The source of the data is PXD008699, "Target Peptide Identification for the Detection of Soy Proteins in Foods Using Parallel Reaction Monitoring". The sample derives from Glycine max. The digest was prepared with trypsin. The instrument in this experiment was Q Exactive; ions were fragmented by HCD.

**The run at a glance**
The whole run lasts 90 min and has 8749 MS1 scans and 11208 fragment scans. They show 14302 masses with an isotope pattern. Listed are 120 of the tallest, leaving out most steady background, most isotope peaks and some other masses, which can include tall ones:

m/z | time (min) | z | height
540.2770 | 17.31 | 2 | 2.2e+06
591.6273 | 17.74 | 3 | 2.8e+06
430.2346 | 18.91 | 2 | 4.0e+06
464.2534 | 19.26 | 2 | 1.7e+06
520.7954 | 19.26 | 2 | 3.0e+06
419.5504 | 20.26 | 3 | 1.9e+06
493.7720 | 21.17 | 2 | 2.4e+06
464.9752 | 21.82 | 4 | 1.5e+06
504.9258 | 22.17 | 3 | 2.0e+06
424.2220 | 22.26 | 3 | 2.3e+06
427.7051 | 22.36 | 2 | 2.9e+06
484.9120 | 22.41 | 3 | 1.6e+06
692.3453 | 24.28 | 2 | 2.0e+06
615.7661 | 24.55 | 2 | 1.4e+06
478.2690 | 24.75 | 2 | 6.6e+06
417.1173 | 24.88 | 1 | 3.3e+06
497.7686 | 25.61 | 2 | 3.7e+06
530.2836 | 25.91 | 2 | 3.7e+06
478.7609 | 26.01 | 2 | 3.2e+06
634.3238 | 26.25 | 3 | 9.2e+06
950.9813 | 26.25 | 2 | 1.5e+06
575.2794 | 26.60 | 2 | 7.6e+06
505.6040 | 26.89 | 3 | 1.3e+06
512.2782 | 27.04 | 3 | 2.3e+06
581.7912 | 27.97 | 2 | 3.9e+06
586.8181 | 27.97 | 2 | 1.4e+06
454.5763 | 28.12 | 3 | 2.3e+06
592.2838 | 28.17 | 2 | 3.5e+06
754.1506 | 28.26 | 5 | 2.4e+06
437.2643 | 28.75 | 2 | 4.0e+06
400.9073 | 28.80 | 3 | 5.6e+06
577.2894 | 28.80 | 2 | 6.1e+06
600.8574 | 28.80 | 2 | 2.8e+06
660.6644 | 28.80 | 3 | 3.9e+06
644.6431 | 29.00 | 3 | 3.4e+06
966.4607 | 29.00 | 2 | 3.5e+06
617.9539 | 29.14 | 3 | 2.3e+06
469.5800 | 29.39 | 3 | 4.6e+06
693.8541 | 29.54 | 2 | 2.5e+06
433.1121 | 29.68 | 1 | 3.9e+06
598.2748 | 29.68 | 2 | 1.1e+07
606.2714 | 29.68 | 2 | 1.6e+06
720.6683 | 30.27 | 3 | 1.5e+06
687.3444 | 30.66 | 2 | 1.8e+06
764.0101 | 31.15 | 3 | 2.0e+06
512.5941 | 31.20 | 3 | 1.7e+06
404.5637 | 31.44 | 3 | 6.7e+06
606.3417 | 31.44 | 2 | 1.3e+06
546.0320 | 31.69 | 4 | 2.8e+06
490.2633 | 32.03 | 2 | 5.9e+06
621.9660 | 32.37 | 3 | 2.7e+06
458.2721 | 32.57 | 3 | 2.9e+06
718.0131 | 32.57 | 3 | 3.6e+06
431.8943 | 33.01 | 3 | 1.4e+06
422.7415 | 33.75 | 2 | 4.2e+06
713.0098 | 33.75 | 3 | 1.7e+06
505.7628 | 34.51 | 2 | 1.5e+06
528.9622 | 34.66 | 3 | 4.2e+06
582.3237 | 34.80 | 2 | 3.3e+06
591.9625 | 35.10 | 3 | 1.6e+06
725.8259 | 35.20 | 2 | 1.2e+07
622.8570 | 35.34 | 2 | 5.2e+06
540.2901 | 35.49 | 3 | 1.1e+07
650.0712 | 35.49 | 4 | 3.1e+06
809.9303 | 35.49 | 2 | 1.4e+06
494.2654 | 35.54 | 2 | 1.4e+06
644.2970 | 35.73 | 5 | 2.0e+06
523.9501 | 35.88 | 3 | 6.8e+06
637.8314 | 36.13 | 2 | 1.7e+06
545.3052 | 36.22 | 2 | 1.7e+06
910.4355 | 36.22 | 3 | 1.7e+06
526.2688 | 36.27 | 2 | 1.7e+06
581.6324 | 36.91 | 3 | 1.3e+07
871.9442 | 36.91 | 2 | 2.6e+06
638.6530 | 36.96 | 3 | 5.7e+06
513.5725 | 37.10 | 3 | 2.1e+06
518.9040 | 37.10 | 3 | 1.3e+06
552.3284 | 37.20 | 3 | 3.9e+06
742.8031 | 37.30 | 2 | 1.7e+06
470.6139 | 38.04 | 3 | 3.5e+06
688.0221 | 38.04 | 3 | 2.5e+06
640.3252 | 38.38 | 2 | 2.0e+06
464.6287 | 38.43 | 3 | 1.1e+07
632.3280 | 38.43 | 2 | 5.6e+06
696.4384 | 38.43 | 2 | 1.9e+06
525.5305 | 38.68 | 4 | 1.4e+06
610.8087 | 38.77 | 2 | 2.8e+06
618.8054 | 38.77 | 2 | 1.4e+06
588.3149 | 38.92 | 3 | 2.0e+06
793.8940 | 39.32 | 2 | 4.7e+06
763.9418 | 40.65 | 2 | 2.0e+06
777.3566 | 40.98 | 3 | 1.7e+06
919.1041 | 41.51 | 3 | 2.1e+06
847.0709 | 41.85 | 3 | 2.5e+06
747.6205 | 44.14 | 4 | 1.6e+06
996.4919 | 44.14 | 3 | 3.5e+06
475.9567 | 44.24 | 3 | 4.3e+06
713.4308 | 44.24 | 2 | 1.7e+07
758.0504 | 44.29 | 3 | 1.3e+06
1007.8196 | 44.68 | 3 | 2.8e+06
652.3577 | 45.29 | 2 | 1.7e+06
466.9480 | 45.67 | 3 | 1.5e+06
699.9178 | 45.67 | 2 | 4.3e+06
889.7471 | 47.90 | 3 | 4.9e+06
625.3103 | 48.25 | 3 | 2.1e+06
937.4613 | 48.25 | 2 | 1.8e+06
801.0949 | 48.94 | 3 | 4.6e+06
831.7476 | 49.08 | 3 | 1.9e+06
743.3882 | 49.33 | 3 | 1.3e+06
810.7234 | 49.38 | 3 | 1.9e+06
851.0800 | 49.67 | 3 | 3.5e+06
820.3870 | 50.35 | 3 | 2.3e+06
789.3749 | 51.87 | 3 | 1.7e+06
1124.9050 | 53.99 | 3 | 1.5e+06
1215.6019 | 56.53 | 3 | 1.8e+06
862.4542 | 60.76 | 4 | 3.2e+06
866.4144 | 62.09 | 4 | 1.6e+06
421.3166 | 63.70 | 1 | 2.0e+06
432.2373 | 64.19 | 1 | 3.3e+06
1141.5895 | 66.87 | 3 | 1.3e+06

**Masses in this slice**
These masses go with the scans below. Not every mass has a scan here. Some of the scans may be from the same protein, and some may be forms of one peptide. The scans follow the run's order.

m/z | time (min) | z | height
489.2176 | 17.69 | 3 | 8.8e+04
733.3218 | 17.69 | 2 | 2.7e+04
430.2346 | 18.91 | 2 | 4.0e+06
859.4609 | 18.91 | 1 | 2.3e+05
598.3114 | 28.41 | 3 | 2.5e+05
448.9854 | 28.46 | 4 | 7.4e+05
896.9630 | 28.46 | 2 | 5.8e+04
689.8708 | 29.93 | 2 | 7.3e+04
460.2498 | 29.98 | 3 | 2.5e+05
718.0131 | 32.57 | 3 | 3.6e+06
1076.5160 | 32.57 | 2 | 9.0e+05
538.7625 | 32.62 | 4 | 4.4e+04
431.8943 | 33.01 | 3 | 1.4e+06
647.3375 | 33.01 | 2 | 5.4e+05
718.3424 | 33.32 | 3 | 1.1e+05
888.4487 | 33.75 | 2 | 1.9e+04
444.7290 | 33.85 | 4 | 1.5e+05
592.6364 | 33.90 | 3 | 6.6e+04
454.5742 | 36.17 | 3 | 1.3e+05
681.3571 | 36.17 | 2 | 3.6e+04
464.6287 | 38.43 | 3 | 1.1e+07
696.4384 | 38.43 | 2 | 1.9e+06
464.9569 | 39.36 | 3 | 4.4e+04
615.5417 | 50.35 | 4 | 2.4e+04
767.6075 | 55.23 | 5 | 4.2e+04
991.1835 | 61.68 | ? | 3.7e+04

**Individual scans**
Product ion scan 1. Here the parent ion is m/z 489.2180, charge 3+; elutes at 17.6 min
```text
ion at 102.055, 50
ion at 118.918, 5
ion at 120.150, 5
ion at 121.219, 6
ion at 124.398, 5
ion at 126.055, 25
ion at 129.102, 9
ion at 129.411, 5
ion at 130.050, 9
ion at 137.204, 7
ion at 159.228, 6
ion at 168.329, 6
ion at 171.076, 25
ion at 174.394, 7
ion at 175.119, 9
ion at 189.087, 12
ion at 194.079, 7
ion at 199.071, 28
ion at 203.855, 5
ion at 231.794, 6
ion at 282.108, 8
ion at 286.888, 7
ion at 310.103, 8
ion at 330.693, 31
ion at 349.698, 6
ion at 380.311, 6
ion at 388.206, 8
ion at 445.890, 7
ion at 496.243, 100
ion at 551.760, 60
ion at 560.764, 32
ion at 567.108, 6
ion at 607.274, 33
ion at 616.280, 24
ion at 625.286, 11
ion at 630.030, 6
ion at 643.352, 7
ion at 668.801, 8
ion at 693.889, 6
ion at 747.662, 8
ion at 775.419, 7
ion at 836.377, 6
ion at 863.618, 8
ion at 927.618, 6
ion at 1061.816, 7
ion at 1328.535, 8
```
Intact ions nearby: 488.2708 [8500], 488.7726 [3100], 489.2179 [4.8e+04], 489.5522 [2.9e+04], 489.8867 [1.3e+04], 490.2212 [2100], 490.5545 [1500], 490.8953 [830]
Peptide: ESEESEDSELRR [almost certain, 99%]
Assigned peaks:
```text
ion at 102.055, 50 [a1+]
ion at 118.918, 5 [?]
ion at 120.150, 5 [?]
ion at 121.219, 6 [?]
ion at 124.398, 5 [?]
ion at 126.055, 25 [?]
ion at 129.102, 9 [?]
ion at 129.411, 5 [?]
ion at 130.050, 9 [?]
ion at 137.204, 7 [?]
ion at 159.228, 6 [?]
ion at 168.329, 6 [?]
ion at 171.076, 25 [?]
ion at 174.394, 7 [?]
ion at 175.119, 9 [y1+]
ion at 189.087, 12 [a2+]
ion at 194.079, 7 [?]
ion at 199.071, 28 [b2-H2O+]
ion at 203.855, 5 [?]
ion at 231.794, 6 [?]
ion at 282.108, 8 [?]
ion at 286.888, 7 [?]
ion at 310.103, 8 [?]
ion at 330.693, 31 [y5++]
ion at 349.698, 6 [?]
ion at 380.311, 6 [?]
ion at 388.206, 8 [y6++]
ion at 445.890, 7 [?]
ion at 496.243, 100 [y8++]
ion at 551.760, 60 [y9-H2O++]
ion at 560.764, 32 [y9++]
ion at 567.108, 6 [?]
ion at 607.274, 33 [?]
ion at 616.280, 24 [y10-H2O++]
ion at 625.286, 11 [y10++]
ion at 630.030, 6 [?]
ion at 643.352, 7 [y5-NH3+]
ion at 668.801, 8 [y11++]
ion at 693.889, 6 [?]
ion at 747.662, 8 [?]
ion at 775.419, 7 [?]
ion at 836.377, 6 [?]
ion at 863.618, 8 [?]
ion at 927.618, 6 [?]
ion at 1061.816, 7 [?]
ion at 1328.535, 8 [?]
```

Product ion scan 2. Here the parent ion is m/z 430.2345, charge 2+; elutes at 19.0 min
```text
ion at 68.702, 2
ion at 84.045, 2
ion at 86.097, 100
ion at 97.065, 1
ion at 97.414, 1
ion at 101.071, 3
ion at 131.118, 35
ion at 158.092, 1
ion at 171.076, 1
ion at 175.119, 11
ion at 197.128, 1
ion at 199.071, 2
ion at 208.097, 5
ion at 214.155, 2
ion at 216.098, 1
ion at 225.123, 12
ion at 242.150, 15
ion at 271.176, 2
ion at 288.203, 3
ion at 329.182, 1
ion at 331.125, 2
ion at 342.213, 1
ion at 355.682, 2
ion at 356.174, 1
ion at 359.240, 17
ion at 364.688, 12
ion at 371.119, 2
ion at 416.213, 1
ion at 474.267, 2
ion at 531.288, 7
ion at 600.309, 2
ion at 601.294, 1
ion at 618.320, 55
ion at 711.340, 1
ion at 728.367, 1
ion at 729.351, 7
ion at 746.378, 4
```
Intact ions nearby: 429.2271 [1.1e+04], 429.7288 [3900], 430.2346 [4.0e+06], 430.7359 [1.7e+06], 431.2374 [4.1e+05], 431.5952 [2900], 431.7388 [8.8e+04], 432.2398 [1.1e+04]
Peptide: LQSGDALR [almost certain, 99%]
Assigned peaks:
```text
ion at 68.702, 2 [?]
ion at 84.045, 2 [imm Q-NH3]
ion at 86.097, 100 [imm L/I]
ion at 97.065, 1 [?]
ion at 97.414, 1 [?]
ion at 101.071, 3 [imm Q]
ion at 131.118, 35 [?]
ion at 158.092, 1 [y1-NH3+]
ion at 171.076, 1 [?]
ion at 175.119, 11 [y1+]
ion at 197.128, 1 [?]
ion at 199.071, 2 [?]
ion at 208.097, 5 [?]
ion at 214.155, 2 [a2+]
ion at 216.098, 1 [internal-QS]
ion at 225.123, 12 [b2-NH3+]
ion at 242.150, 15 [b2+]
ion at 271.176, 2 [y2-NH3+]
ion at 288.203, 3 [y2+]
ion at 329.182, 1 [b3+]
ion at 331.125, 2 [internal-SGDA]
ion at 342.213, 1 [y3-NH3+]
ion at 355.682, 2 [?]
ion at 356.174, 1 [?]
ion at 359.240, 17 [y3+]
ion at 364.688, 12 [y7-H2O++]
ion at 371.119, 2 [?]
ion at 416.213, 1 [?]
ion at 474.267, 2 [y4+]
ion at 531.288, 7 [y5+]
ion at 600.309, 2 [y6-H2O+]
ion at 601.294, 1 [y6-NH3+]
ion at 618.320, 55 [y6+]
ion at 711.340, 1 [?]
ion at 728.367, 1 [y7-H2O+]
ion at 729.351, 7 [y7-NH3+]
ion at 746.378, 4 [y7+]
```

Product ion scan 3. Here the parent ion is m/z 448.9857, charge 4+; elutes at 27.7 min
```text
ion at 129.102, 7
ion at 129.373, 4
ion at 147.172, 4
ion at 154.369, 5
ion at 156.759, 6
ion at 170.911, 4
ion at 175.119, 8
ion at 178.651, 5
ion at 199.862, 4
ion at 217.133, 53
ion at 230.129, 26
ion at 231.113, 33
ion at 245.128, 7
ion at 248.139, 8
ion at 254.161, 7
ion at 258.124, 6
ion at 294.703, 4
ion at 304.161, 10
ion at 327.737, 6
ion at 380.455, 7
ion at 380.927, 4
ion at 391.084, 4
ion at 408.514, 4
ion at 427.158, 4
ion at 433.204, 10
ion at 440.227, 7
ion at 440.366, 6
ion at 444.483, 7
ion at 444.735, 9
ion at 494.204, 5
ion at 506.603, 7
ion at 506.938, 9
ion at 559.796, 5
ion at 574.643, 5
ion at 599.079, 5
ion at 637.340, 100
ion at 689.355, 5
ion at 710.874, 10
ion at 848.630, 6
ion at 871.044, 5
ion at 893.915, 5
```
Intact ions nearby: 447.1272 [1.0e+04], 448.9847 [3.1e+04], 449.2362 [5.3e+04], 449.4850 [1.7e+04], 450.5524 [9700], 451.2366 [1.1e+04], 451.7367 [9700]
Peptide: QFPFPRPPHQKEER [almost certain, 99%]
Assigned peaks:
```text
ion at 129.102, 7 [?]
ion at 129.373, 4 [?]
ion at 147.172, 4 [?]
ion at 154.369, 5 [?]
ion at 156.759, 6 [?]
ion at 170.911, 4 [?]
ion at 175.119, 8 [y1+]
ion at 178.651, 5 [?]
ion at 199.862, 4 [?]
ion at 217.133, 53 [internal-FP-CO]
ion at 230.129, 26 [?]
ion at 231.113, 33 [?]
ion at 245.128, 7 [internal-FP]
ion at 248.139, 8 [a2+]
ion at 254.161, 7 [internal-PR]
ion at 258.124, 6 [b2-H2O+]
ion at 294.703, 4 [?]
ion at 304.161, 10 [y2+]
ion at 327.737, 6 [?]
ion at 380.455, 7 [?]
ion at 380.927, 4 [?]
ion at 391.084, 4 [?]
ion at 408.514, 4 [?]
ion at 427.158, 4 [?]
ion at 433.204, 10 [y3+]
ion at 440.227, 7 [?]
ion at 440.366, 6 [?]
ion at 444.483, 7 [prec-H2O++++]
ion at 444.735, 9 [prec-H2O++++ M+1]
ion at 494.204, 5 [?]
ion at 506.603, 7 [y12+++]
ion at 506.938, 9 [y12+++ M+1]
ion at 559.796, 5 [?]
ion at 574.643, 5 [?]
ion at 599.079, 5 [?]
ion at 637.340, 100 [y10++]
ion at 689.355, 5 [y5+]
ion at 710.874, 10 [y11++]
ion at 848.630, 6 [?]
ion at 871.044, 5 [?]
ion at 893.915, 5 [?]
```

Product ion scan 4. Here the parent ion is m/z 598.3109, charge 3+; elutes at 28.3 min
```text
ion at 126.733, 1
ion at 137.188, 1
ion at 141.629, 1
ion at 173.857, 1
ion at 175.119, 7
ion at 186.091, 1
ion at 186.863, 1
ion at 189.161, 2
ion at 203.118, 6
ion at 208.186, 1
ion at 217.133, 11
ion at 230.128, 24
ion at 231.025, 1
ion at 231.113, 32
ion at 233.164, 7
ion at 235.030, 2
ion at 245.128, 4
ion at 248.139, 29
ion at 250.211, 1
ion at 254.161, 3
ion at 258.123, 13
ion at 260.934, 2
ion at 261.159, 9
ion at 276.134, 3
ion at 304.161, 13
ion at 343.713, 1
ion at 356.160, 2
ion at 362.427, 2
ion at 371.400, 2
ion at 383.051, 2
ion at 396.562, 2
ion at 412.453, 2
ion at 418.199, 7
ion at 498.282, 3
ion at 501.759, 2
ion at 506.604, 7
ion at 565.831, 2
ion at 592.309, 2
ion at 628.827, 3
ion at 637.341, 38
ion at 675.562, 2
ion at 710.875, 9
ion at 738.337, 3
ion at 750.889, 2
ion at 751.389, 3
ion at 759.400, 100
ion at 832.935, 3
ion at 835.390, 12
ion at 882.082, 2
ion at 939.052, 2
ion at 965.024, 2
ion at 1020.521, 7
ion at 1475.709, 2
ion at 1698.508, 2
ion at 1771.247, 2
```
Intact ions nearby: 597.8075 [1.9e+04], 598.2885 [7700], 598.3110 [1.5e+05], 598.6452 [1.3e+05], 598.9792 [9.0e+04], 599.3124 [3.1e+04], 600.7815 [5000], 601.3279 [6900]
Same neutral mass as scan 3, in a different charge state. Recurring here: scan 3's y1+, y2+, y10++, y11++ and y12+++.
Peptide: QFPFPRPPHQKEER [almost certain, 99%]
Assigned peaks:
```text
ion at 126.733, 1 [?]
ion at 137.188, 1 [?]
ion at 141.629, 1 [?]
ion at 173.857, 1 [?]
ion at 175.119, 7 [y1+]
ion at 186.091, 1 [?]
ion at 186.863, 1 [?]
ion at 189.161, 2 [?]
ion at 203.118, 6 [?]
ion at 208.186, 1 [?]
ion at 217.133, 11 [internal-FP-CO]
ion at 230.128, 24 [?]
ion at 231.025, 1 [?]
ion at 231.113, 32 [?]
ion at 233.164, 7 [?]
ion at 235.030, 2 [?]
ion at 245.128, 4 [internal-FP]
ion at 248.139, 29 [a2+]
ion at 250.211, 1 [?]
ion at 254.161, 3 [internal-PR]
ion at 258.123, 13 [b2-H2O+]
ion at 260.934, 2 [?]
ion at 261.159, 9 [?]
ion at 276.134, 3 [b2+]
ion at 304.161, 13 [y2+]
ion at 343.713, 1 [?]
ion at 356.160, 2 [b3-NH3+]
ion at 362.427, 2 [?]
ion at 371.400, 2 [?]
ion at 383.051, 2 [?]
ion at 396.562, 2 [?]
ion at 412.453, 2 [?]
ion at 418.199, 7 [?]
ion at 498.282, 3 [internal-PFPR]
ion at 501.759, 2 [y8-H2O++]
ion at 506.604, 7 [y12+++]
ion at 565.831, 2 [?]
ion at 592.309, 2 [prec-H2O+++]
ion at 628.827, 3 [y10-NH3++]
ion at 637.341, 38 [y10++]
ion at 675.562, 2 [?]
ion at 710.875, 9 [y11++]
ion at 738.337, 3 [?]
ion at 750.889, 2 [y12-NH3++]
ion at 751.389, 3 [y12-NH3++ M+1]
ion at 759.400, 100 [y12++]
ion at 832.935, 3 [y13++]
ion at 835.390, 12 [?]
ion at 882.082, 2 [?]
ion at 939.052, 2 [?]
ion at 965.024, 2 [?]
ion at 1020.521, 7 [y8+]
ion at 1475.709, 2 [?]
ion at 1698.508, 2 [?]
ion at 1771.247, 2 [?]
```

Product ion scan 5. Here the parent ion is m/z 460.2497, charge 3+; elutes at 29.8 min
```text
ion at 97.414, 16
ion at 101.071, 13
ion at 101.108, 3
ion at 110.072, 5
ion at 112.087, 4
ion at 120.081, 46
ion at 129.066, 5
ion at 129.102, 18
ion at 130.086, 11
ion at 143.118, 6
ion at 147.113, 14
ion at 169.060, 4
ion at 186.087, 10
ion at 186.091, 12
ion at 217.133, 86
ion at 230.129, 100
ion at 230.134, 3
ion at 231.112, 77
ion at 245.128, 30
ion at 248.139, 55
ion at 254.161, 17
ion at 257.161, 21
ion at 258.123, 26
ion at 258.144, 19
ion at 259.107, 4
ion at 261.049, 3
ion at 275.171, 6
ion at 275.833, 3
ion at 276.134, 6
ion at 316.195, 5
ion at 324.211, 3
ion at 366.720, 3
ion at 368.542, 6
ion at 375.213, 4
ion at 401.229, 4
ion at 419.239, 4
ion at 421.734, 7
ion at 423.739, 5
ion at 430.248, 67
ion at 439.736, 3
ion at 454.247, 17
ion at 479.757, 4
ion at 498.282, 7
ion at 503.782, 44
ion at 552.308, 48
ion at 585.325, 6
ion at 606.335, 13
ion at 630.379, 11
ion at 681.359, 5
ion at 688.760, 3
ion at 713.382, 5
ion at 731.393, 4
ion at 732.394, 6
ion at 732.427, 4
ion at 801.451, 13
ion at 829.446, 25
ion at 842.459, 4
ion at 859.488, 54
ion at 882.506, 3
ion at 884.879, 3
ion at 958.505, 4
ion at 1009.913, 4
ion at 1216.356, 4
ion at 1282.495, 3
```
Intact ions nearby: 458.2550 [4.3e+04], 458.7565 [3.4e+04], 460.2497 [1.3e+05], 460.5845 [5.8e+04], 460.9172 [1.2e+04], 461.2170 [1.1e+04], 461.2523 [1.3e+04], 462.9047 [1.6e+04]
Compared with scan 4, this peptide measures about 414.18 Da lighter. Recurring here: scan 4's b2+. Moved by the same mass, divided by the ion's charge: scan 4's y8+ to 606.335 (y5+ here), y10++ to 430.248 (y7++ here), y11++ to 503.782 (y8++ here), y12++ to 552.308 (y9++ here), y12+++ to 368.542 (y9+++ here).
Peptide: QFPFPRPPHQK [almost certain, 99%]
Assigned peaks:
```text
ion at 97.414, 16 [?]
ion at 101.071, 13 [a1+]
ion at 101.108, 3 [imm K]
ion at 110.072, 5 [imm H]
ion at 112.087, 4 [imm R-NH3]
ion at 120.081, 46 [imm F]
ion at 129.066, 5 [?]
ion at 129.102, 18 [y1-H2O+]
ion at 130.086, 11 [y1-NH3+]
ion at 143.118, 6 [?]
ion at 147.113, 14 [y1+]
ion at 169.060, 4 [?]
ion at 186.087, 10 [?]
ion at 186.091, 12 [?]
ion at 217.133, 86 [internal-FP-CO]
ion at 230.129, 100 [?]
ion at 230.134, 3 [?]
ion at 231.112, 77 [?]
ion at 245.128, 30 [internal-FP]
ion at 248.139, 55 [a2+]
ion at 254.161, 17 [internal-PR]
ion at 257.161, 21 [y2-H2O+]
ion at 258.123, 26 [b2-H2O+]
ion at 258.144, 19 [y2-NH3+]
ion at 259.107, 4 [b2-NH3+]
ion at 261.049, 3 [?]
ion at 275.171, 6 [y2+]
ion at 275.833, 3 [?]
ion at 276.134, 6 [b2+]
ion at 316.195, 5 [?]
ion at 324.211, 3 [?]
ion at 366.720, 3 [?]
ion at 368.542, 6 [y9+++]
ion at 375.213, 4 [?]
ion at 401.229, 4 [internal-FPR]
ion at 419.239, 4 [?]
ion at 421.734, 7 [y7-NH3++]
ion at 423.739, 5 [?]
ion at 430.248, 67 [y7++]
ion at 439.736, 3 [?]
ion at 454.247, 17 [prec-H2O+++]
ion at 479.757, 4 [?]
ion at 498.282, 7 [internal-PFPR]
ion at 503.782, 44 [y8++]
ion at 552.308, 48 [y9++]
ion at 585.325, 6 [internal-PRPPH]
ion at 606.335, 13 [y5+]
ion at 630.379, 11 [?]
ion at 681.359, 5 [?]
ion at 688.760, 3 [?]
ion at 713.382, 5 [internal-PRPPHQ]
ion at 731.393, 4 [?]
ion at 732.394, 6 [?]
ion at 732.427, 4 [?]
ion at 801.451, 13 [?]
ion at 829.446, 25 [?]
ion at 842.459, 4 [y7-NH3+]
ion at 859.488, 54 [y7+]
ion at 882.506, 3 [?]
ion at 884.879, 3 [?]
ion at 958.505, 4 [?]
ion at 1009.913, 4 [?]
ion at 1216.356, 4 [?]
ion at 1282.495, 3 [?]
```

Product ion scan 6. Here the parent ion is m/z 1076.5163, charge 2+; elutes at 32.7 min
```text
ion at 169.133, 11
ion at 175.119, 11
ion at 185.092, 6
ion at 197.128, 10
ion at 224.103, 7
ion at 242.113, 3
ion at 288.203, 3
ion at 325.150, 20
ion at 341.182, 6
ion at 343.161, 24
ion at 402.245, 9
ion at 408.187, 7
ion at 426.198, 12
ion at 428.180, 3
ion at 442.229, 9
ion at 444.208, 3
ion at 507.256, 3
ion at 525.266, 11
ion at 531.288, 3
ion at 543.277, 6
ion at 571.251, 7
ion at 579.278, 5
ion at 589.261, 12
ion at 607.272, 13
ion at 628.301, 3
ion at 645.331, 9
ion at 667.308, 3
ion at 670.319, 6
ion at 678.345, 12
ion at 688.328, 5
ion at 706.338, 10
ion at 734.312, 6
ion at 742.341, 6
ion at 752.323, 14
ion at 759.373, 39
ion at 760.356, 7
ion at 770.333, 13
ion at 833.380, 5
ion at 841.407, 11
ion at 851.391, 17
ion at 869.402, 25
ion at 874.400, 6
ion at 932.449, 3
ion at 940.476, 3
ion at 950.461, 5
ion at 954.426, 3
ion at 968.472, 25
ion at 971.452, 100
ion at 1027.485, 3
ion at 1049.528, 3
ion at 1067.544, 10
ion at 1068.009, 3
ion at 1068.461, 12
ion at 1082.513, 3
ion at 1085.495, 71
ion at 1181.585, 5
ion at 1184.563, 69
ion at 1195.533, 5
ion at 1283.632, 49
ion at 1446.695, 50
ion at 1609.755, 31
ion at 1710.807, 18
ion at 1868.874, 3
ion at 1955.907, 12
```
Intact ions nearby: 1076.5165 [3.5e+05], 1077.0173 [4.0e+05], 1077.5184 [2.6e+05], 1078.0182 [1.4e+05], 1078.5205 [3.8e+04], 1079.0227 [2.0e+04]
Peptide: VPSGTTYYVVNPDNNENLR [almost certain, 99%]
Assigned peaks:
```text
ion at 169.133, 11 [a2+]
ion at 175.119, 11 [y1+]
ion at 185.092, 6 [internal-PS]
ion at 197.128, 10 [b2+]
ion at 224.103, 7 [internal-PSG-H2O]
ion at 242.113, 3 [internal-PSG]
ion at 288.203, 3 [y2+]
ion at 325.150, 20 [?]
ion at 341.182, 6 [b4+]
ion at 343.161, 24 [internal-PSGT]
ion at 402.245, 9 [y3+]
ion at 408.187, 7 [?]
ion at 426.198, 12 [internal-VNPD]
ion at 428.180, 3 [internal-TYY]
ion at 442.229, 9 [b5+]
ion at 444.208, 3 [internal-PSGTT]
ion at 507.256, 3 [?]
ion at 525.266, 11 [b6-H2O+]
ion at 531.288, 3 [y4+]
ion at 543.277, 6 [b6+]
ion at 571.251, 7 [?]
ion at 579.278, 5 [?]
ion at 589.261, 12 [?]
ion at 607.272, 13 [internal-PSGTTY]
ion at 628.301, 3 [y5-NH3+]
ion at 645.331, 9 [y5+]
ion at 667.308, 3 [?]
ion at 670.319, 6 [?]
ion at 678.345, 12 [a7+]
ion at 688.328, 5 [b7-H2O+]
ion at 706.338, 10 [b7+]
ion at 734.312, 6 [?]
ion at 742.341, 6 [y6-NH3+]
ion at 752.323, 14 [?]
ion at 759.373, 39 [y6+]
ion at 760.356, 7 [?]
ion at 770.333, 13 [?]
ion at 833.380, 5 [?]
ion at 841.407, 11 [a8+]
ion at 851.391, 17 [b8-H2O+]
ion at 869.402, 25 [b8+]
ion at 874.400, 6 [y7+]
ion at 932.449, 3 [?]
ion at 940.476, 3 [a9+]
ion at 950.461, 5 [b9-H2O+]
ion at 954.426, 3 [y8-NH3+]
ion at 968.472, 25 [b9+]
ion at 971.452, 100 [y8+]
ion at 1027.485, 3 [?]
ion at 1049.528, 3 [b10-H2O+]
ion at 1067.544, 10 [b10+]
ion at 1068.009, 3 [prec-NH3++]
ion at 1068.461, 12 [y9-NH3+]
ion at 1082.513, 3 [?]
ion at 1085.495, 71 [y9+]
ion at 1181.585, 5 [b11+]
ion at 1184.563, 69 [y10+]
ion at 1195.533, 5 [?]
ion at 1283.632, 49 [y11+]
ion at 1446.695, 50 [y12+]
ion at 1609.755, 31 [y13+]
ion at 1710.807, 18 [y14+]
ion at 1868.874, 3 [y16+]
ion at 1955.907, 12 [y17+]
```

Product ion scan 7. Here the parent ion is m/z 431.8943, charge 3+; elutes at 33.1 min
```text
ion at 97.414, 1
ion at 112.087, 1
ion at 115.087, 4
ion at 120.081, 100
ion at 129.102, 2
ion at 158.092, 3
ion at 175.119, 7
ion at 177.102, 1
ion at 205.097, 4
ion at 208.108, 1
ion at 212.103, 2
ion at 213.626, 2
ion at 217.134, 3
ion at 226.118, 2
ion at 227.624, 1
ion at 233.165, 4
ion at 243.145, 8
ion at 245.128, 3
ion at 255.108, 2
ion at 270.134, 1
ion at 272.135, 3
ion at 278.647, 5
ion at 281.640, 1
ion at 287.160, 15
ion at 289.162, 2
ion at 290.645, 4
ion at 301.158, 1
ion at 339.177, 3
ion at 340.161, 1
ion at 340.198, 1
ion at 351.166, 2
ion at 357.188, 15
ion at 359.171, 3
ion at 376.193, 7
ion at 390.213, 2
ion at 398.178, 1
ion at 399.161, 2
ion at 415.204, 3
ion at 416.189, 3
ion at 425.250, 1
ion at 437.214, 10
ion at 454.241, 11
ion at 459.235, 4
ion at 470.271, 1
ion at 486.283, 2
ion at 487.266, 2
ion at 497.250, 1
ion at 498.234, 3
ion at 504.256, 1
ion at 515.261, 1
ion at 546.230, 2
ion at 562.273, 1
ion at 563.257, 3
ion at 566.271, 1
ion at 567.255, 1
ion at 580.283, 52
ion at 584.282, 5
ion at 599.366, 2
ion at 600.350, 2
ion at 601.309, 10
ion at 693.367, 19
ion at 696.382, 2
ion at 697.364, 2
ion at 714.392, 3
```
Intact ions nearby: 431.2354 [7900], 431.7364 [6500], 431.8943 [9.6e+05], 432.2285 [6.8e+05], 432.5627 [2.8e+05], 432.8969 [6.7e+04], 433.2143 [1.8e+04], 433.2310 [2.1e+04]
Peptide: NKNPFLFGSNR [almost certain, 99%]
Assigned peaks:
```text
ion at 97.414, 1 [?]
ion at 112.087, 1 [imm R-NH3]
ion at 115.087, 4 [?]
ion at 120.081, 100 [imm F]
ion at 129.102, 2 [?]
ion at 158.092, 3 [y1-NH3+]
ion at 175.119, 7 [y1+]
ion at 177.102, 1 [internal-FG-CO]
ion at 205.097, 4 [internal-FG]
ion at 208.108, 1 [y4-H2O++]
ion at 212.103, 2 [internal-NP]
ion at 213.626, 2 [?]
ion at 217.134, 3 [internal-PF-CO]
ion at 226.118, 2 [b2-NH3+]
ion at 227.624, 1 [b4++]
ion at 233.165, 4 [?]
ion at 243.145, 8 [b2+]
ion at 245.128, 3 [internal-PF]
ion at 255.108, 2 [?]
ion at 270.134, 1 [?]
ion at 272.135, 3 [y2-NH3+]
ion at 278.647, 5 [?]
ion at 281.640, 1 [y5-H2O++]
ion at 287.160, 15 [?]
ion at 289.162, 2 [y2+]
ion at 290.645, 4 [y5++]
ion at 301.158, 1 [b5++]
ion at 339.177, 3 [b3-H2O+]
ion at 340.161, 1 [b3-NH3+]
ion at 340.198, 1 [internal-KNP]
ion at 351.166, 2 [?]
ion at 357.188, 15 [b3+]
ion at 359.171, 3 [y3-NH3+]
ion at 376.193, 7 [y3+]
ion at 390.213, 2 [?]
ion at 398.178, 1 [?]
ion at 399.161, 2 [?]
ion at 415.204, 3 [y4-H2O+]
ion at 416.189, 3 [y4-NH3+]
ion at 425.250, 1 [?]
ion at 437.214, 10 [b4-NH3+]
ion at 454.241, 11 [b4+]
ion at 459.235, 4 [?]
ion at 470.271, 1 [?]
ion at 486.283, 2 [?]
ion at 487.266, 2 [internal-KNPF]
ion at 497.250, 1 [?]
ion at 498.234, 3 [?]
ion at 504.256, 1 [?]
ion at 515.261, 1 [?]
ion at 546.230, 2 [?]
ion at 562.273, 1 [y5-H2O+]
ion at 563.257, 3 [y5-NH3+]
ion at 566.271, 1 [?]
ion at 567.255, 1 [?]
ion at 580.283, 52 [y5+]
ion at 584.282, 5 [b5-NH3+]
ion at 599.366, 2 [?]
ion at 600.350, 2 [?]
ion at 601.309, 10 [b5+]
ion at 693.367, 19 [y6+]
ion at 696.382, 2 [b6-H2O+]
ion at 697.364, 2 [b6-NH3+]
ion at 714.392, 3 [b6+]
```

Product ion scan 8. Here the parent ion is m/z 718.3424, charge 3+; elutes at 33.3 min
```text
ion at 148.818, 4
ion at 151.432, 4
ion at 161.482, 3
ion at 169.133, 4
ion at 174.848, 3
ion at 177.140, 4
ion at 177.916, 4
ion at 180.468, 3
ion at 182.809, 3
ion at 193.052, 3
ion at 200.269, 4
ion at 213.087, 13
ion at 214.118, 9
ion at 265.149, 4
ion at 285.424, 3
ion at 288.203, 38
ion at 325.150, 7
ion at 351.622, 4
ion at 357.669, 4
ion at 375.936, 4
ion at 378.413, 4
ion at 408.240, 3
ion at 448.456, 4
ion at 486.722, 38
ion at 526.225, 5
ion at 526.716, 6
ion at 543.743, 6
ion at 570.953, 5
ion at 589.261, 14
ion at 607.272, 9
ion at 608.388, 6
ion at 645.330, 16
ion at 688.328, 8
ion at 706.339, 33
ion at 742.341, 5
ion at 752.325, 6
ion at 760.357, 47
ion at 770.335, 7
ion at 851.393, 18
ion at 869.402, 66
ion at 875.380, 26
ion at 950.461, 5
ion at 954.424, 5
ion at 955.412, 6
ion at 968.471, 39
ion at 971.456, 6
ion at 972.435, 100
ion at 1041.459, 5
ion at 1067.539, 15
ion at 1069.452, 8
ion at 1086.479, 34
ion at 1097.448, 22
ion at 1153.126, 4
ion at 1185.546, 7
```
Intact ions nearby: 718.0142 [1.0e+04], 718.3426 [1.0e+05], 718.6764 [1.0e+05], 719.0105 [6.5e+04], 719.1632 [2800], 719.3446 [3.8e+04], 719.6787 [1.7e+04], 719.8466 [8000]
Against scan 6, the neutral mass is about 0.99 Da heavier. Shared peaks include scan 6's b7+, b8+, b9+, b10+, y2+ and y5+. Shifted by that mass: scan 6's y6+ to 760.357, y7+ to 875.380, y8+ to 972.435, y9+ to 1086.479, y10+ to 1185.546.
Peptide: VPSGTTYYVVNPDN[+0.9840]NENLR [more likely than not, 80%]; alternatively VPSGTTYYVVNPDNNEN[+0.9840]LR [less likely, 15%]
Same sequence; the site is what is uncertain.
Assigned peaks (best match):
```text
ion at 148.818, 4 [?]
ion at 151.432, 4 [?]
ion at 161.482, 3 [?]
ion at 169.133, 4 [a2+]
ion at 174.848, 3 [?]
ion at 177.140, 4 [?]
ion at 177.916, 4 [?]
ion at 180.468, 3 [?]
ion at 182.809, 3 [?]
ion at 193.052, 3 [?]
ion at 200.269, 4 [?]
ion at 213.087, 13 [internal-PD]
ion at 214.118, 9 [internal-VN]
ion at 265.149, 4 [?]
ion at 285.424, 3 [?]
ion at 288.203, 38 [y2+]
ion at 325.150, 7 [?]
ion at 351.622, 4 [?]
ion at 357.669, 4 [?]
ion at 375.936, 4 [?]
ion at 378.413, 4 [?]
ion at 408.240, 3 [?]
ion at 448.456, 4 [?]
ion at 486.722, 38 [y8++]
ion at 526.225, 5 [?]
ion at 526.716, 6 [?]
ion at 543.743, 6 [y9++]
ion at 570.953, 5 [?]
ion at 589.261, 14 [?]
ion at 607.272, 9 [internal-PSGTTY]
ion at 608.388, 6 [?]
ion at 645.330, 16 [y5+]
ion at 688.328, 8 [b7-H2O+]
ion at 706.339, 33 [b7+]
ion at 742.341, 5 [y6-H2O+]
ion at 752.325, 6 [?]
ion at 760.357, 47 [y6+]
ion at 770.335, 7 [?]
ion at 851.393, 18 [b8-H2O+]
ion at 869.402, 66 [b8+]
ion at 875.380, 26 [y7+]
ion at 950.461, 5 [b9-H2O+]
ion at 954.424, 5 [y8-H2O+]
ion at 955.412, 6 [y8-NH3+]
ion at 968.471, 39 [b9+]
ion at 971.456, 6 [?]
ion at 972.435, 100 [y8+]
ion at 1041.459, 5 [?]
ion at 1067.539, 15 [b10+]
ion at 1069.452, 8 [y9-NH3+]
ion at 1086.479, 34 [y9+]
ion at 1097.448, 22 [?]
ion at 1153.126, 4 [?]
ion at 1185.546, 7 [y10+]
```

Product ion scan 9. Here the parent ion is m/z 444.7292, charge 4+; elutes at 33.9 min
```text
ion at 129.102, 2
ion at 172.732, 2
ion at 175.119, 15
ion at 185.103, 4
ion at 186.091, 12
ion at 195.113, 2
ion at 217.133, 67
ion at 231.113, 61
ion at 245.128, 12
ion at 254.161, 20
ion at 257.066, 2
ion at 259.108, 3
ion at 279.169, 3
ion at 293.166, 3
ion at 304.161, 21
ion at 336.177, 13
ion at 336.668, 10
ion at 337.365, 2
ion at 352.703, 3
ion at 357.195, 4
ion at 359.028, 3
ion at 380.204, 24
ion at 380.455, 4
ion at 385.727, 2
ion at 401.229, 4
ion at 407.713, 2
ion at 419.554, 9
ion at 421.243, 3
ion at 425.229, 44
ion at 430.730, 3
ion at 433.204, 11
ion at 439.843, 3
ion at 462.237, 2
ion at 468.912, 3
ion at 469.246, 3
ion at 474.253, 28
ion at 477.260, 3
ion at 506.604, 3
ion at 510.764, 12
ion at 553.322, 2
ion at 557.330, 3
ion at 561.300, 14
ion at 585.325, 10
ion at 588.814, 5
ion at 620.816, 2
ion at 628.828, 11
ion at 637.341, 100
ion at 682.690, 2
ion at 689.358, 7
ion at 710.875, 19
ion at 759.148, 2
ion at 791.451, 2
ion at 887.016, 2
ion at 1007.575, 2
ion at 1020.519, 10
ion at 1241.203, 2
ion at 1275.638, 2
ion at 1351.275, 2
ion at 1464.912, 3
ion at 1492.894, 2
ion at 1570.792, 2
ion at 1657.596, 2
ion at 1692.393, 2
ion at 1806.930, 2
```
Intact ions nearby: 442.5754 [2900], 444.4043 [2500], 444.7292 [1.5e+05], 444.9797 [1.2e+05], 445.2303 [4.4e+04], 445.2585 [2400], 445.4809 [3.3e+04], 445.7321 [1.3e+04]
Against scan 4, the neutral mass is about 17.02 Da lighter. Recurring here: scan 4's y1+, y2+, y8+, y10++, y11++ and y12+++. Shifted by that mass: scan 4's b2+ to 259.108.
Peptide: [-17.0265]-QFPFPRPPHQKEER [almost certain, 99%]
Assigned peaks:
```text
ion at 129.102, 2 [?]
ion at 172.732, 2 [?]
ion at 175.119, 15 [y1+]
ion at 185.103, 4 [?]
ion at 186.091, 12 [?]
ion at 195.113, 2 [internal-PP]
ion at 217.133, 67 [internal-FP-CO]
ion at 231.113, 61 [a2+]
ion at 245.128, 12 [internal-FP]
ion at 254.161, 20 [internal-PR]
ion at 257.066, 2 [?]
ion at 259.108, 3 [b2+]
ion at 279.169, 3 [?]
ion at 293.166, 3 [?]
ion at 304.161, 21 [y2+]
ion at 336.177, 13 [y5-H2O++]
ion at 336.668, 10 [y5-NH3++]
ion at 337.365, 2 [?]
ion at 352.703, 3 [?]
ion at 357.195, 4 [?]
ion at 359.028, 3 [?]
ion at 380.204, 24 [y12++++]
ion at 380.455, 4 [y12++++ M+1]
ion at 385.727, 2 [?]
ion at 401.229, 4 [internal-FPR]
ion at 407.713, 2 [?]
ion at 419.554, 9 [?]
ion at 421.243, 3 [?]
ion at 425.229, 44 [y10+++]
ion at 430.730, 3 [?]
ion at 433.204, 11 [y3+]
ion at 439.843, 3 [?]
ion at 462.237, 2 [y7++]
ion at 468.912, 3 [?]
ion at 469.246, 3 [?]
ion at 474.253, 28 [y11+++]
ion at 477.260, 3 [?]
ion at 506.604, 3 [y12+++]
ion at 510.764, 12 [y8++]
ion at 553.322, 2 [?]
ion at 557.330, 3 [?]
ion at 561.300, 14 [y4+]
ion at 585.325, 10 [internal-PRPPH]
ion at 588.814, 5 [y9++]
ion at 620.816, 2 [?]
ion at 628.828, 11 [y10-NH3++]
ion at 637.341, 100 [y10++]
ion at 682.690, 2 [?]
ion at 689.358, 7 [y5+]
ion at 710.875, 19 [y11++]
ion at 759.148, 2 [?]
ion at 791.451, 2 [?]
ion at 887.016, 2 [?]
ion at 1007.575, 2 [?]
ion at 1020.519, 10 [y8+]
ion at 1241.203, 2 [?]
ion at 1275.638, 2 [?]
ion at 1351.275, 2 [?]
ion at 1464.912, 3 [?]
ion at 1492.894, 2 [?]
ion at 1570.792, 2 [?]
ion at 1657.596, 2 [?]
ion at 1692.393, 2 [?]
ion at 1806.930, 2 [?]
```

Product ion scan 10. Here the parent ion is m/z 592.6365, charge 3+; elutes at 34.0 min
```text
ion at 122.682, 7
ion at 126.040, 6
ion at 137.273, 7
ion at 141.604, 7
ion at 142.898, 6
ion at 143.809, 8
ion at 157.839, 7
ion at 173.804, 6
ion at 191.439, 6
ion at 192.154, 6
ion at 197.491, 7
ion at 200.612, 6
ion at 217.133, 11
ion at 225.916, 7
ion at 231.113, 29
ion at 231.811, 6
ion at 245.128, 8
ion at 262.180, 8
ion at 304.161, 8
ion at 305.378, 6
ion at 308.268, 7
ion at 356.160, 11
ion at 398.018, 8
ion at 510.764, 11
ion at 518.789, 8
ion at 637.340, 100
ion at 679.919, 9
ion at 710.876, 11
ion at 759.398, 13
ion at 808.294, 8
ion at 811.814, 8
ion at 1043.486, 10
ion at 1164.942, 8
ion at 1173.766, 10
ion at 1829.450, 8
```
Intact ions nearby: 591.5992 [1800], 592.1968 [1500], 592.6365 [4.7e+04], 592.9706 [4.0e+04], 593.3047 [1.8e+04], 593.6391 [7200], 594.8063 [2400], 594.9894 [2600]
Same neutral mass as scan 9, at another charge and at about the same time. Recurring here: scan 9's y2+, y8++, y10++ and y11++.
Peptide: [-17.0265]-QFPFPRPPHQKEER [highly likely, 90%]
Assigned peaks:
```text
ion at 122.682, 7 [?]
ion at 126.040, 6 [?]
ion at 137.273, 7 [?]
ion at 141.604, 7 [?]
ion at 142.898, 6 [?]
ion at 143.809, 8 [?]
ion at 157.839, 7 [?]
ion at 173.804, 6 [?]
ion at 191.439, 6 [?]
ion at 192.154, 6 [?]
ion at 197.491, 7 [?]
ion at 200.612, 6 [?]
ion at 217.133, 11 [internal-FP-CO]
ion at 225.916, 7 [?]
ion at 231.113, 29 [a2+]
ion at 231.811, 6 [?]
ion at 245.128, 8 [internal-FP]
ion at 262.180, 8 [?]
ion at 304.161, 8 [y2+]
ion at 305.378, 6 [?]
ion at 308.268, 7 [?]
ion at 356.160, 11 [b3+]
ion at 398.018, 8 [?]
ion at 510.764, 11 [y8++]
ion at 518.789, 8 [?]
ion at 637.340, 100 [y10++]
ion at 679.919, 9 [?]
ion at 710.876, 11 [y11++]
ion at 759.398, 13 [y12++]
ion at 808.294, 8 [?]
ion at 811.814, 8 [?]
ion at 1043.486, 10 [?]
ion at 1164.942, 8 [?]
ion at 1173.766, 10 [?]
ion at 1829.450, 8 [?]
```

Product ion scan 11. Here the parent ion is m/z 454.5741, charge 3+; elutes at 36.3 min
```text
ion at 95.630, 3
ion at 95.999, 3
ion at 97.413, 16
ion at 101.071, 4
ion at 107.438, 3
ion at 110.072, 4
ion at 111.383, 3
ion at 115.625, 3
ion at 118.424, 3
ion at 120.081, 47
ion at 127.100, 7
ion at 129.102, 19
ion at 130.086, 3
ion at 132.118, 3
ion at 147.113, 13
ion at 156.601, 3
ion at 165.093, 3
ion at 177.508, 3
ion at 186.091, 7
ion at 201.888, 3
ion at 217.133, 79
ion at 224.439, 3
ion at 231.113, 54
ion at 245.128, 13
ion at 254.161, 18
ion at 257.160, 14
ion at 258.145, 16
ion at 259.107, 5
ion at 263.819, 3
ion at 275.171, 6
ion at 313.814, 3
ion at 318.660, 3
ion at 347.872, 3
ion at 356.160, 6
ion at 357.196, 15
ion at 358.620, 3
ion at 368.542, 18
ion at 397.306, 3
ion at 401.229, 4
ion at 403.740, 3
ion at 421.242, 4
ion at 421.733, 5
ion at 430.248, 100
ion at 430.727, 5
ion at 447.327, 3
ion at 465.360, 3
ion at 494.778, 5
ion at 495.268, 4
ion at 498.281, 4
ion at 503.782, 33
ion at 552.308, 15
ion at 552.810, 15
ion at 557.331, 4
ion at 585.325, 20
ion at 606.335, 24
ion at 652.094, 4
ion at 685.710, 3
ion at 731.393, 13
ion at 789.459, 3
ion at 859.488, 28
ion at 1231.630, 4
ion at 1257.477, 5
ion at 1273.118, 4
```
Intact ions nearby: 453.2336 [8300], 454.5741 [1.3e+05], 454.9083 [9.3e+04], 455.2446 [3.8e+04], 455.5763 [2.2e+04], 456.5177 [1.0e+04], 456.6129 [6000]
Compared with scan 5, this peptide measures about 17.03 Da lighter. Recurring here: scan 5's y1+, y2+, y5+, y7+, y7++, y8++, y9++ and y9+++. Shifted by that mass: scan 5's b2+ to 259.107.
Peptide: [-17.0265]-QFPFPRPPHQK [almost certain, 99%]
Assigned peaks:
```text
ion at 95.630, 3 [?]
ion at 95.999, 3 [?]
ion at 97.413, 16 [?]
ion at 101.071, 4 [imm Q]
ion at 107.438, 3 [?]
ion at 110.072, 4 [imm H]
ion at 111.383, 3 [?]
ion at 115.625, 3 [?]
ion at 118.424, 3 [?]
ion at 120.081, 47 [imm F]
ion at 127.100, 7 [?]
ion at 129.102, 19 [y1-H2O+]
ion at 130.086, 3 [y1-NH3+]
ion at 132.118, 3 [?]
ion at 147.113, 13 [y1+]
ion at 156.601, 3 [?]
ion at 165.093, 3 [?]
ion at 177.508, 3 [?]
ion at 186.091, 7 [?]
ion at 201.888, 3 [?]
ion at 217.133, 79 [internal-FP-CO]
ion at 224.439, 3 [?]
ion at 231.113, 54 [a2+]
ion at 245.128, 13 [internal-FP]
ion at 254.161, 18 [internal-PR]
ion at 257.160, 14 [y2-H2O+]
ion at 258.145, 16 [y2-NH3+]
ion at 259.107, 5 [b2+]
ion at 263.819, 3 [?]
ion at 275.171, 6 [y2+]
ion at 313.814, 3 [?]
ion at 318.660, 3 [?]
ion at 347.872, 3 [?]
ion at 356.160, 6 [b3+]
ion at 357.196, 15 [?]
ion at 358.620, 3 [?]
ion at 368.542, 18 [y9+++]
ion at 397.306, 3 [?]
ion at 401.229, 4 [internal-FPR]
ion at 403.740, 3 [?]
ion at 421.242, 4 [?]
ion at 421.733, 5 [y7-NH3++]
ion at 430.248, 100 [y7++]
ion at 430.727, 5 [?]
ion at 447.327, 3 [?]
ion at 465.360, 3 [?]
ion at 494.778, 5 [?]
ion at 495.268, 4 [y8-NH3++]
ion at 498.281, 4 [internal-PFPR]
ion at 503.782, 33 [y8++]
ion at 552.308, 15 [y9++]
ion at 552.810, 15 [y9++ M+1]
ion at 557.331, 4 [?]
ion at 585.325, 20 [internal-PRPPH]
ion at 606.335, 24 [y5+]
ion at 652.094, 4 [?]
ion at 685.710, 3 [?]
ion at 731.393, 13 [?]
ion at 789.459, 3 [?]
ion at 859.488, 28 [y7+]
ion at 1231.630, 4 [?]
ion at 1257.477, 5 [?]
ion at 1273.118, 4 [?]
```

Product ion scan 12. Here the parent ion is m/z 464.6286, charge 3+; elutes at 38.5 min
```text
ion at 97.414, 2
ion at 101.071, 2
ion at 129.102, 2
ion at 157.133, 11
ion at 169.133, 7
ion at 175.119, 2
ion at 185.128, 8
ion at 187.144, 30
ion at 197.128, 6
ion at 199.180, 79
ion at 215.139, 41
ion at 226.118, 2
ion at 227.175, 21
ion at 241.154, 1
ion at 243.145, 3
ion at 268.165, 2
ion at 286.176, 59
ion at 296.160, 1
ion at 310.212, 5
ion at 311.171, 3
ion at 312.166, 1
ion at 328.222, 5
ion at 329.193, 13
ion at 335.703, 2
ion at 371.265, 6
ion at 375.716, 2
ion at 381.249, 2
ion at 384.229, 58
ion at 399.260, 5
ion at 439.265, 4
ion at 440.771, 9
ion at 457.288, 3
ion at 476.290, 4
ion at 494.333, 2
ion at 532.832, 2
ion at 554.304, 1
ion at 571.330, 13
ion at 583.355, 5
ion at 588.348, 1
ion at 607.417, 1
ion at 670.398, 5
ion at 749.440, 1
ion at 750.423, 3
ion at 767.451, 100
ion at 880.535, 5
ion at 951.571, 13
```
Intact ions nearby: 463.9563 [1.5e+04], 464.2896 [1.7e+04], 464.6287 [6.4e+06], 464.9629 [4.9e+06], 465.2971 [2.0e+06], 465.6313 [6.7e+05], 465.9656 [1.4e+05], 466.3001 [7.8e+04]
Peptide: LITLAIPVNKPGR [almost certain, 99%]
Assigned peaks:
```text
ion at 97.414, 2 [?]
ion at 101.071, 2 [?]
ion at 129.102, 2 [?]
ion at 157.133, 11 [internal-LA-CO]
ion at 169.133, 7 [internal-PV-CO]
ion at 175.119, 2 [y1+]
ion at 185.128, 8 [internal-LA]
ion at 187.144, 30 [internal-IT-CO]
ion at 197.128, 6 [internal-PV]
ion at 199.180, 79 [a2+]
ion at 215.139, 41 [internal-IT]
ion at 226.118, 2 [?]
ion at 227.175, 21 [b2+]
ion at 241.154, 1 [?]
ion at 243.145, 3 [internal-NK]
ion at 268.165, 2 [internal-TLA-H2O]
ion at 286.176, 59 [internal-TLA]
ion at 296.160, 1 [?]
ion at 310.212, 5 [b3-H2O+]
ion at 311.171, 3 [internal-PVN]
ion at 312.166, 1 [y3-NH3+]
ion at 328.222, 5 [b3+]
ion at 329.193, 13 [y3+]
ion at 335.703, 2 [y6++]
ion at 371.265, 6 [?]
ion at 375.716, 2 [y7-NH3++]
ion at 381.249, 2 [internal-AIPV]
ion at 384.229, 58 [y7++]
ion at 399.260, 5 [internal-ITLA]
ion at 439.265, 4 [internal-PVNK]
ion at 440.771, 9 [y8++]
ion at 457.288, 3 [y4+]
ion at 476.290, 4 [y9++]
ion at 494.333, 2 [b5-H2O+]
ion at 532.832, 2 [y10++]
ion at 554.304, 1 [y5-NH3+]
ion at 571.330, 13 [y5+]
ion at 583.355, 5 [y11++]
ion at 588.348, 1 [?]
ion at 607.417, 1 [b6-H2O+]
ion at 670.398, 5 [y6+]
ion at 749.440, 1 [?]
ion at 750.423, 3 [y7-NH3+]
ion at 767.451, 100 [y7+]
ion at 880.535, 5 [y8+]
ion at 951.571, 13 [y9+]
```

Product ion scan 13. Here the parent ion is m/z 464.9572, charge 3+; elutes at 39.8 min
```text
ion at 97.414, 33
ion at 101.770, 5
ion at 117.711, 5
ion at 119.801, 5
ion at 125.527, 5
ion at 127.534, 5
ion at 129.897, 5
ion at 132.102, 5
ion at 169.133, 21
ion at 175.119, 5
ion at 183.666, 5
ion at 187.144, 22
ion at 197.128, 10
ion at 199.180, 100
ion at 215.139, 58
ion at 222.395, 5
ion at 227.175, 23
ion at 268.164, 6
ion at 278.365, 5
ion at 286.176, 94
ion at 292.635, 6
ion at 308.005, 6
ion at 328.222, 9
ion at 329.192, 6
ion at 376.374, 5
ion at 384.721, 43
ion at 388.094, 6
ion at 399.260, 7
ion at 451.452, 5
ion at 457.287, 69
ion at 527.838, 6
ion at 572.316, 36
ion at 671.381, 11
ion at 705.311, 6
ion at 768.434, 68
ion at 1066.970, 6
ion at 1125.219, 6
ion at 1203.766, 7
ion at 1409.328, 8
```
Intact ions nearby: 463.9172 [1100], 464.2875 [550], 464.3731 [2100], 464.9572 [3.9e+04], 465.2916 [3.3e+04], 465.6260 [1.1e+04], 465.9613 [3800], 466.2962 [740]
Against scan 12, the neutral mass is about 0.99 Da heavier. Recurring here: scan 12's b2+, b3+, y1+, y3+ and y4+. Moved by the same mass, divided by the ion's charge: that scan's y5+ to 572.316, y6+ to 671.381, y7+ to 768.434, y7++ to 384.721.
Peptide: LITLAIPVN[+0.9840]KPGR [almost certain, 99%]
Assigned peaks:
```text
ion at 97.414, 33 [?]
ion at 101.770, 5 [?]
ion at 117.711, 5 [?]
ion at 119.801, 5 [?]
ion at 125.527, 5 [?]
ion at 127.534, 5 [?]
ion at 129.897, 5 [?]
ion at 132.102, 5 [?]
ion at 169.133, 21 [internal-PV-CO]
ion at 175.119, 5 [y1+]
ion at 183.666, 5 [?]
ion at 187.144, 22 [internal-IT-CO]
ion at 197.128, 10 [internal-PV]
ion at 199.180, 100 [a2+]
ion at 215.139, 58 [internal-IT]
ion at 222.395, 5 [?]
ion at 227.175, 23 [b2+]
ion at 268.164, 6 [internal-TLA-H2O]
ion at 278.365, 5 [?]
ion at 286.176, 94 [internal-TLA]
ion at 292.635, 6 [?]
ion at 308.005, 6 [?]
ion at 328.222, 9 [b3+]
ion at 329.192, 6 [y3+]
ion at 376.374, 5 [?]
ion at 384.721, 43 [y7++]
ion at 388.094, 6 [?]
ion at 399.260, 7 [internal-ITLA]
ion at 451.452, 5 [?]
ion at 457.287, 69 [y4+]
ion at 527.838, 6 [?]
ion at 572.316, 36 [y5+]
ion at 671.381, 11 [y6+]
ion at 705.311, 6 [?]
ion at 768.434, 68 [y7+]
ion at 1066.970, 6 [?]
ion at 1125.219, 6 [?]
ion at 1203.766, 7 [?]
ion at 1409.328, 8 [?]
```

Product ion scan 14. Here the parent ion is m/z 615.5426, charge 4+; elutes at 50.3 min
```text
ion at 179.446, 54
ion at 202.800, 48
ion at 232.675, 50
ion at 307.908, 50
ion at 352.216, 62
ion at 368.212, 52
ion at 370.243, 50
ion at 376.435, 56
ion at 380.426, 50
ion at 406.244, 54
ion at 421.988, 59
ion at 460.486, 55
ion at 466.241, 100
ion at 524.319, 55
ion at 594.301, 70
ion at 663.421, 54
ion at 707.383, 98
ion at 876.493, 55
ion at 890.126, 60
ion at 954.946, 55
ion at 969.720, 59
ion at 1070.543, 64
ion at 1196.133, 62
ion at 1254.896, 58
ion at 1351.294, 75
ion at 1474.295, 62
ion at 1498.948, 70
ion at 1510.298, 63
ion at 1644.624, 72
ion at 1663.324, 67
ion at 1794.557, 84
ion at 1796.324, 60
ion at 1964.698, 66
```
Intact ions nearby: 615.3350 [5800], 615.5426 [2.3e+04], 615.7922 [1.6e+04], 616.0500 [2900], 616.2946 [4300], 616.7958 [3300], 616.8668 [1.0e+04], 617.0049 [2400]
Peptide: FESFFLSSTEAQQSYLQGFSR [about even, 60%]
Assigned peaks:
```text
ion at 179.446, 54 [?]
ion at 202.800, 48 [?]
ion at 232.675, 50 [?]
ion at 307.908, 50 [?]
ion at 352.216, 62 [?]
ion at 368.212, 52 [?]
ion at 370.243, 50 [?]
ion at 376.435, 56 [?]
ion at 380.426, 50 [?]
ion at 406.244, 54 [?]
ion at 421.988, 59 [?]
ion at 460.486, 55 [?]
ion at 466.241, 100 [y4+]
ion at 524.319, 55 [?]
ion at 594.301, 70 [y5+]
ion at 663.421, 54 [?]
ion at 707.383, 98 [y6+]
ion at 876.493, 55 [?]
ion at 890.126, 60 [?]
ion at 954.946, 55 [?]
ion at 969.720, 59 [?]
ion at 1070.543, 64 [?]
ion at 1196.133, 62 [?]
ion at 1254.896, 58 [?]
ion at 1351.294, 75 [?]
ion at 1474.295, 62 [?]
ion at 1498.948, 70 [?]
ion at 1510.298, 63 [?]
ion at 1644.624, 72 [?]
ion at 1663.324, 67 [?]
ion at 1794.557, 84 [?]
ion at 1796.324, 60 [?]
ion at 1964.698, 66 [?]
```

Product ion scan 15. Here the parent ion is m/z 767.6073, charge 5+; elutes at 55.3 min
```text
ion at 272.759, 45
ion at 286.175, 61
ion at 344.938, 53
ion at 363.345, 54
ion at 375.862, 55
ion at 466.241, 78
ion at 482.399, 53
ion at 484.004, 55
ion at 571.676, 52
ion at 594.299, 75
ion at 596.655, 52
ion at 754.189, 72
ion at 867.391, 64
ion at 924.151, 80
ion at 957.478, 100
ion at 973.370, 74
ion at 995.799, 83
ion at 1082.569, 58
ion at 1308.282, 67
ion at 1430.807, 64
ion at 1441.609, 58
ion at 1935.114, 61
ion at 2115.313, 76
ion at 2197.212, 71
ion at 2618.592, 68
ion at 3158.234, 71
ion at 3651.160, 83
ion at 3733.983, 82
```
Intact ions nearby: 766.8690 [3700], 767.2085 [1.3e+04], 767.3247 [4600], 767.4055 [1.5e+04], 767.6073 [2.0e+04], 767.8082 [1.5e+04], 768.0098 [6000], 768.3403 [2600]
Peptide: LITLAIPVNKPGRFESFFLSSTEAQQSYLQGFSR isolated at M+2 [about even, 60%]
Assigned peaks:
```text
ion at 272.759, 45 [?]
ion at 286.175, 61 [?]
ion at 344.938, 53 [?]
ion at 363.345, 54 [?]
ion at 375.862, 55 [?]
ion at 466.241, 78 [y4+]
ion at 482.399, 53 [?]
ion at 484.004, 55 [?]
ion at 571.676, 52 [?]
ion at 594.299, 75 [y5+]
ion at 596.655, 52 [?]
ion at 754.189, 72 [?]
ion at 867.391, 64 [?]
ion at 924.151, 80 [?]
ion at 957.478, 100 [y8+]
ion at 973.370, 74 [?]
ion at 995.799, 83 [?]
ion at 1082.569, 58 [?]
ion at 1308.282, 67 [?]
ion at 1430.807, 64 [?]
ion at 1441.609, 58 [?]
ion at 1935.114, 61 [?]
ion at 2115.313, 76 [?]
ion at 2197.212, 71 [?]
ion at 2618.592, 68 [?]
ion at 3158.234, 71 [?]
ion at 3651.160, 83 [?]
ion at 3733.983, 82 [?]
```

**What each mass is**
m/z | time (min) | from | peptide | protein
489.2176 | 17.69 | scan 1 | ESEESEDSELRR | CG-3
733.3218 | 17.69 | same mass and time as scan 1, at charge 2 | ESEESEDSELRR | CG-3
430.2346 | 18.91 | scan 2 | LQSGDALR | CG-3 (or a close relative)
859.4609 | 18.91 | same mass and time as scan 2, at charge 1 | LQSGDALR | CG-3 (or a close relative)
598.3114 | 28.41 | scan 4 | QFPFPRPPHQKEER | CG-3
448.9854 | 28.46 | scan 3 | QFPFPRPPHQKEER | CG-3
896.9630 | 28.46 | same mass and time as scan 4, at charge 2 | QFPFPRPPHQKEER | CG-3
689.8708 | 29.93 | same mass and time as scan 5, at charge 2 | QFPFPRPPHQK | CG-3
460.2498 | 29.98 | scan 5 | QFPFPRPPHQK | CG-3
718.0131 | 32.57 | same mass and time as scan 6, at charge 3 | VPSGTTYYVVNPDNNENLR | CG-3
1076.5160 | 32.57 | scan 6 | VPSGTTYYVVNPDNNENLR | CG-3
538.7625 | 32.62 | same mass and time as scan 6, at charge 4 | VPSGTTYYVVNPDNNENLR | CG-3
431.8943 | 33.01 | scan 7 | NKNPFLFGSNR | CG-3
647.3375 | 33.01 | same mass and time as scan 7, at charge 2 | NKNPFLFGSNR | CG-3
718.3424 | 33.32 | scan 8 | VPSGTTYYVVNPDN[+0.9840]NENLR (site uncertain) | CG-3
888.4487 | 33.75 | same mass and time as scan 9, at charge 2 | [-17.0265]-QFPFPRPPHQKEER | CG-3
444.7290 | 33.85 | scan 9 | [-17.0265]-QFPFPRPPHQKEER | CG-3
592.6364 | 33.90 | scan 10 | [-17.0265]-QFPFPRPPHQKEER | CG-3
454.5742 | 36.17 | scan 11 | [-17.0265]-QFPFPRPPHQK | CG-3
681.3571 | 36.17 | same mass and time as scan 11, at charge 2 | [-17.0265]-QFPFPRPPHQK | CG-3
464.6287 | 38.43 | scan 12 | LITLAIPVNKPGR | CG-3
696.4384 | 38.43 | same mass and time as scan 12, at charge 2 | LITLAIPVNKPGR | CG-3
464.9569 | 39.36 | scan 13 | LITLAIPVN[+0.9840]KPGR | CG-3
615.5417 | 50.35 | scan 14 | FESFFLSSTEAQQSYLQGFSR (uncertain) | CG-3, if the peptide is right
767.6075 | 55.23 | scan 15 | LITLAIPVNKPGRFESFFLSSTEAQQSYLQGFSR isolated at M+2 (uncertain) | CG-3, if the peptide is right
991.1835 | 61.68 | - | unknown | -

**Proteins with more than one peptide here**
- Scans 1, 2, 3, 4, 5, 6, 7, 8, 9, 10, 11, 12 and 13: 7 peptides of Beta-conglycinin alpha subunit 1 (CG-3, P0DO16). These scans cover residues 152-165, 178-189, 192-202 and 279-318 of its 605 residues. 1 of the peptides could also come from a close relative. Scans 14 and 15 may belong here too.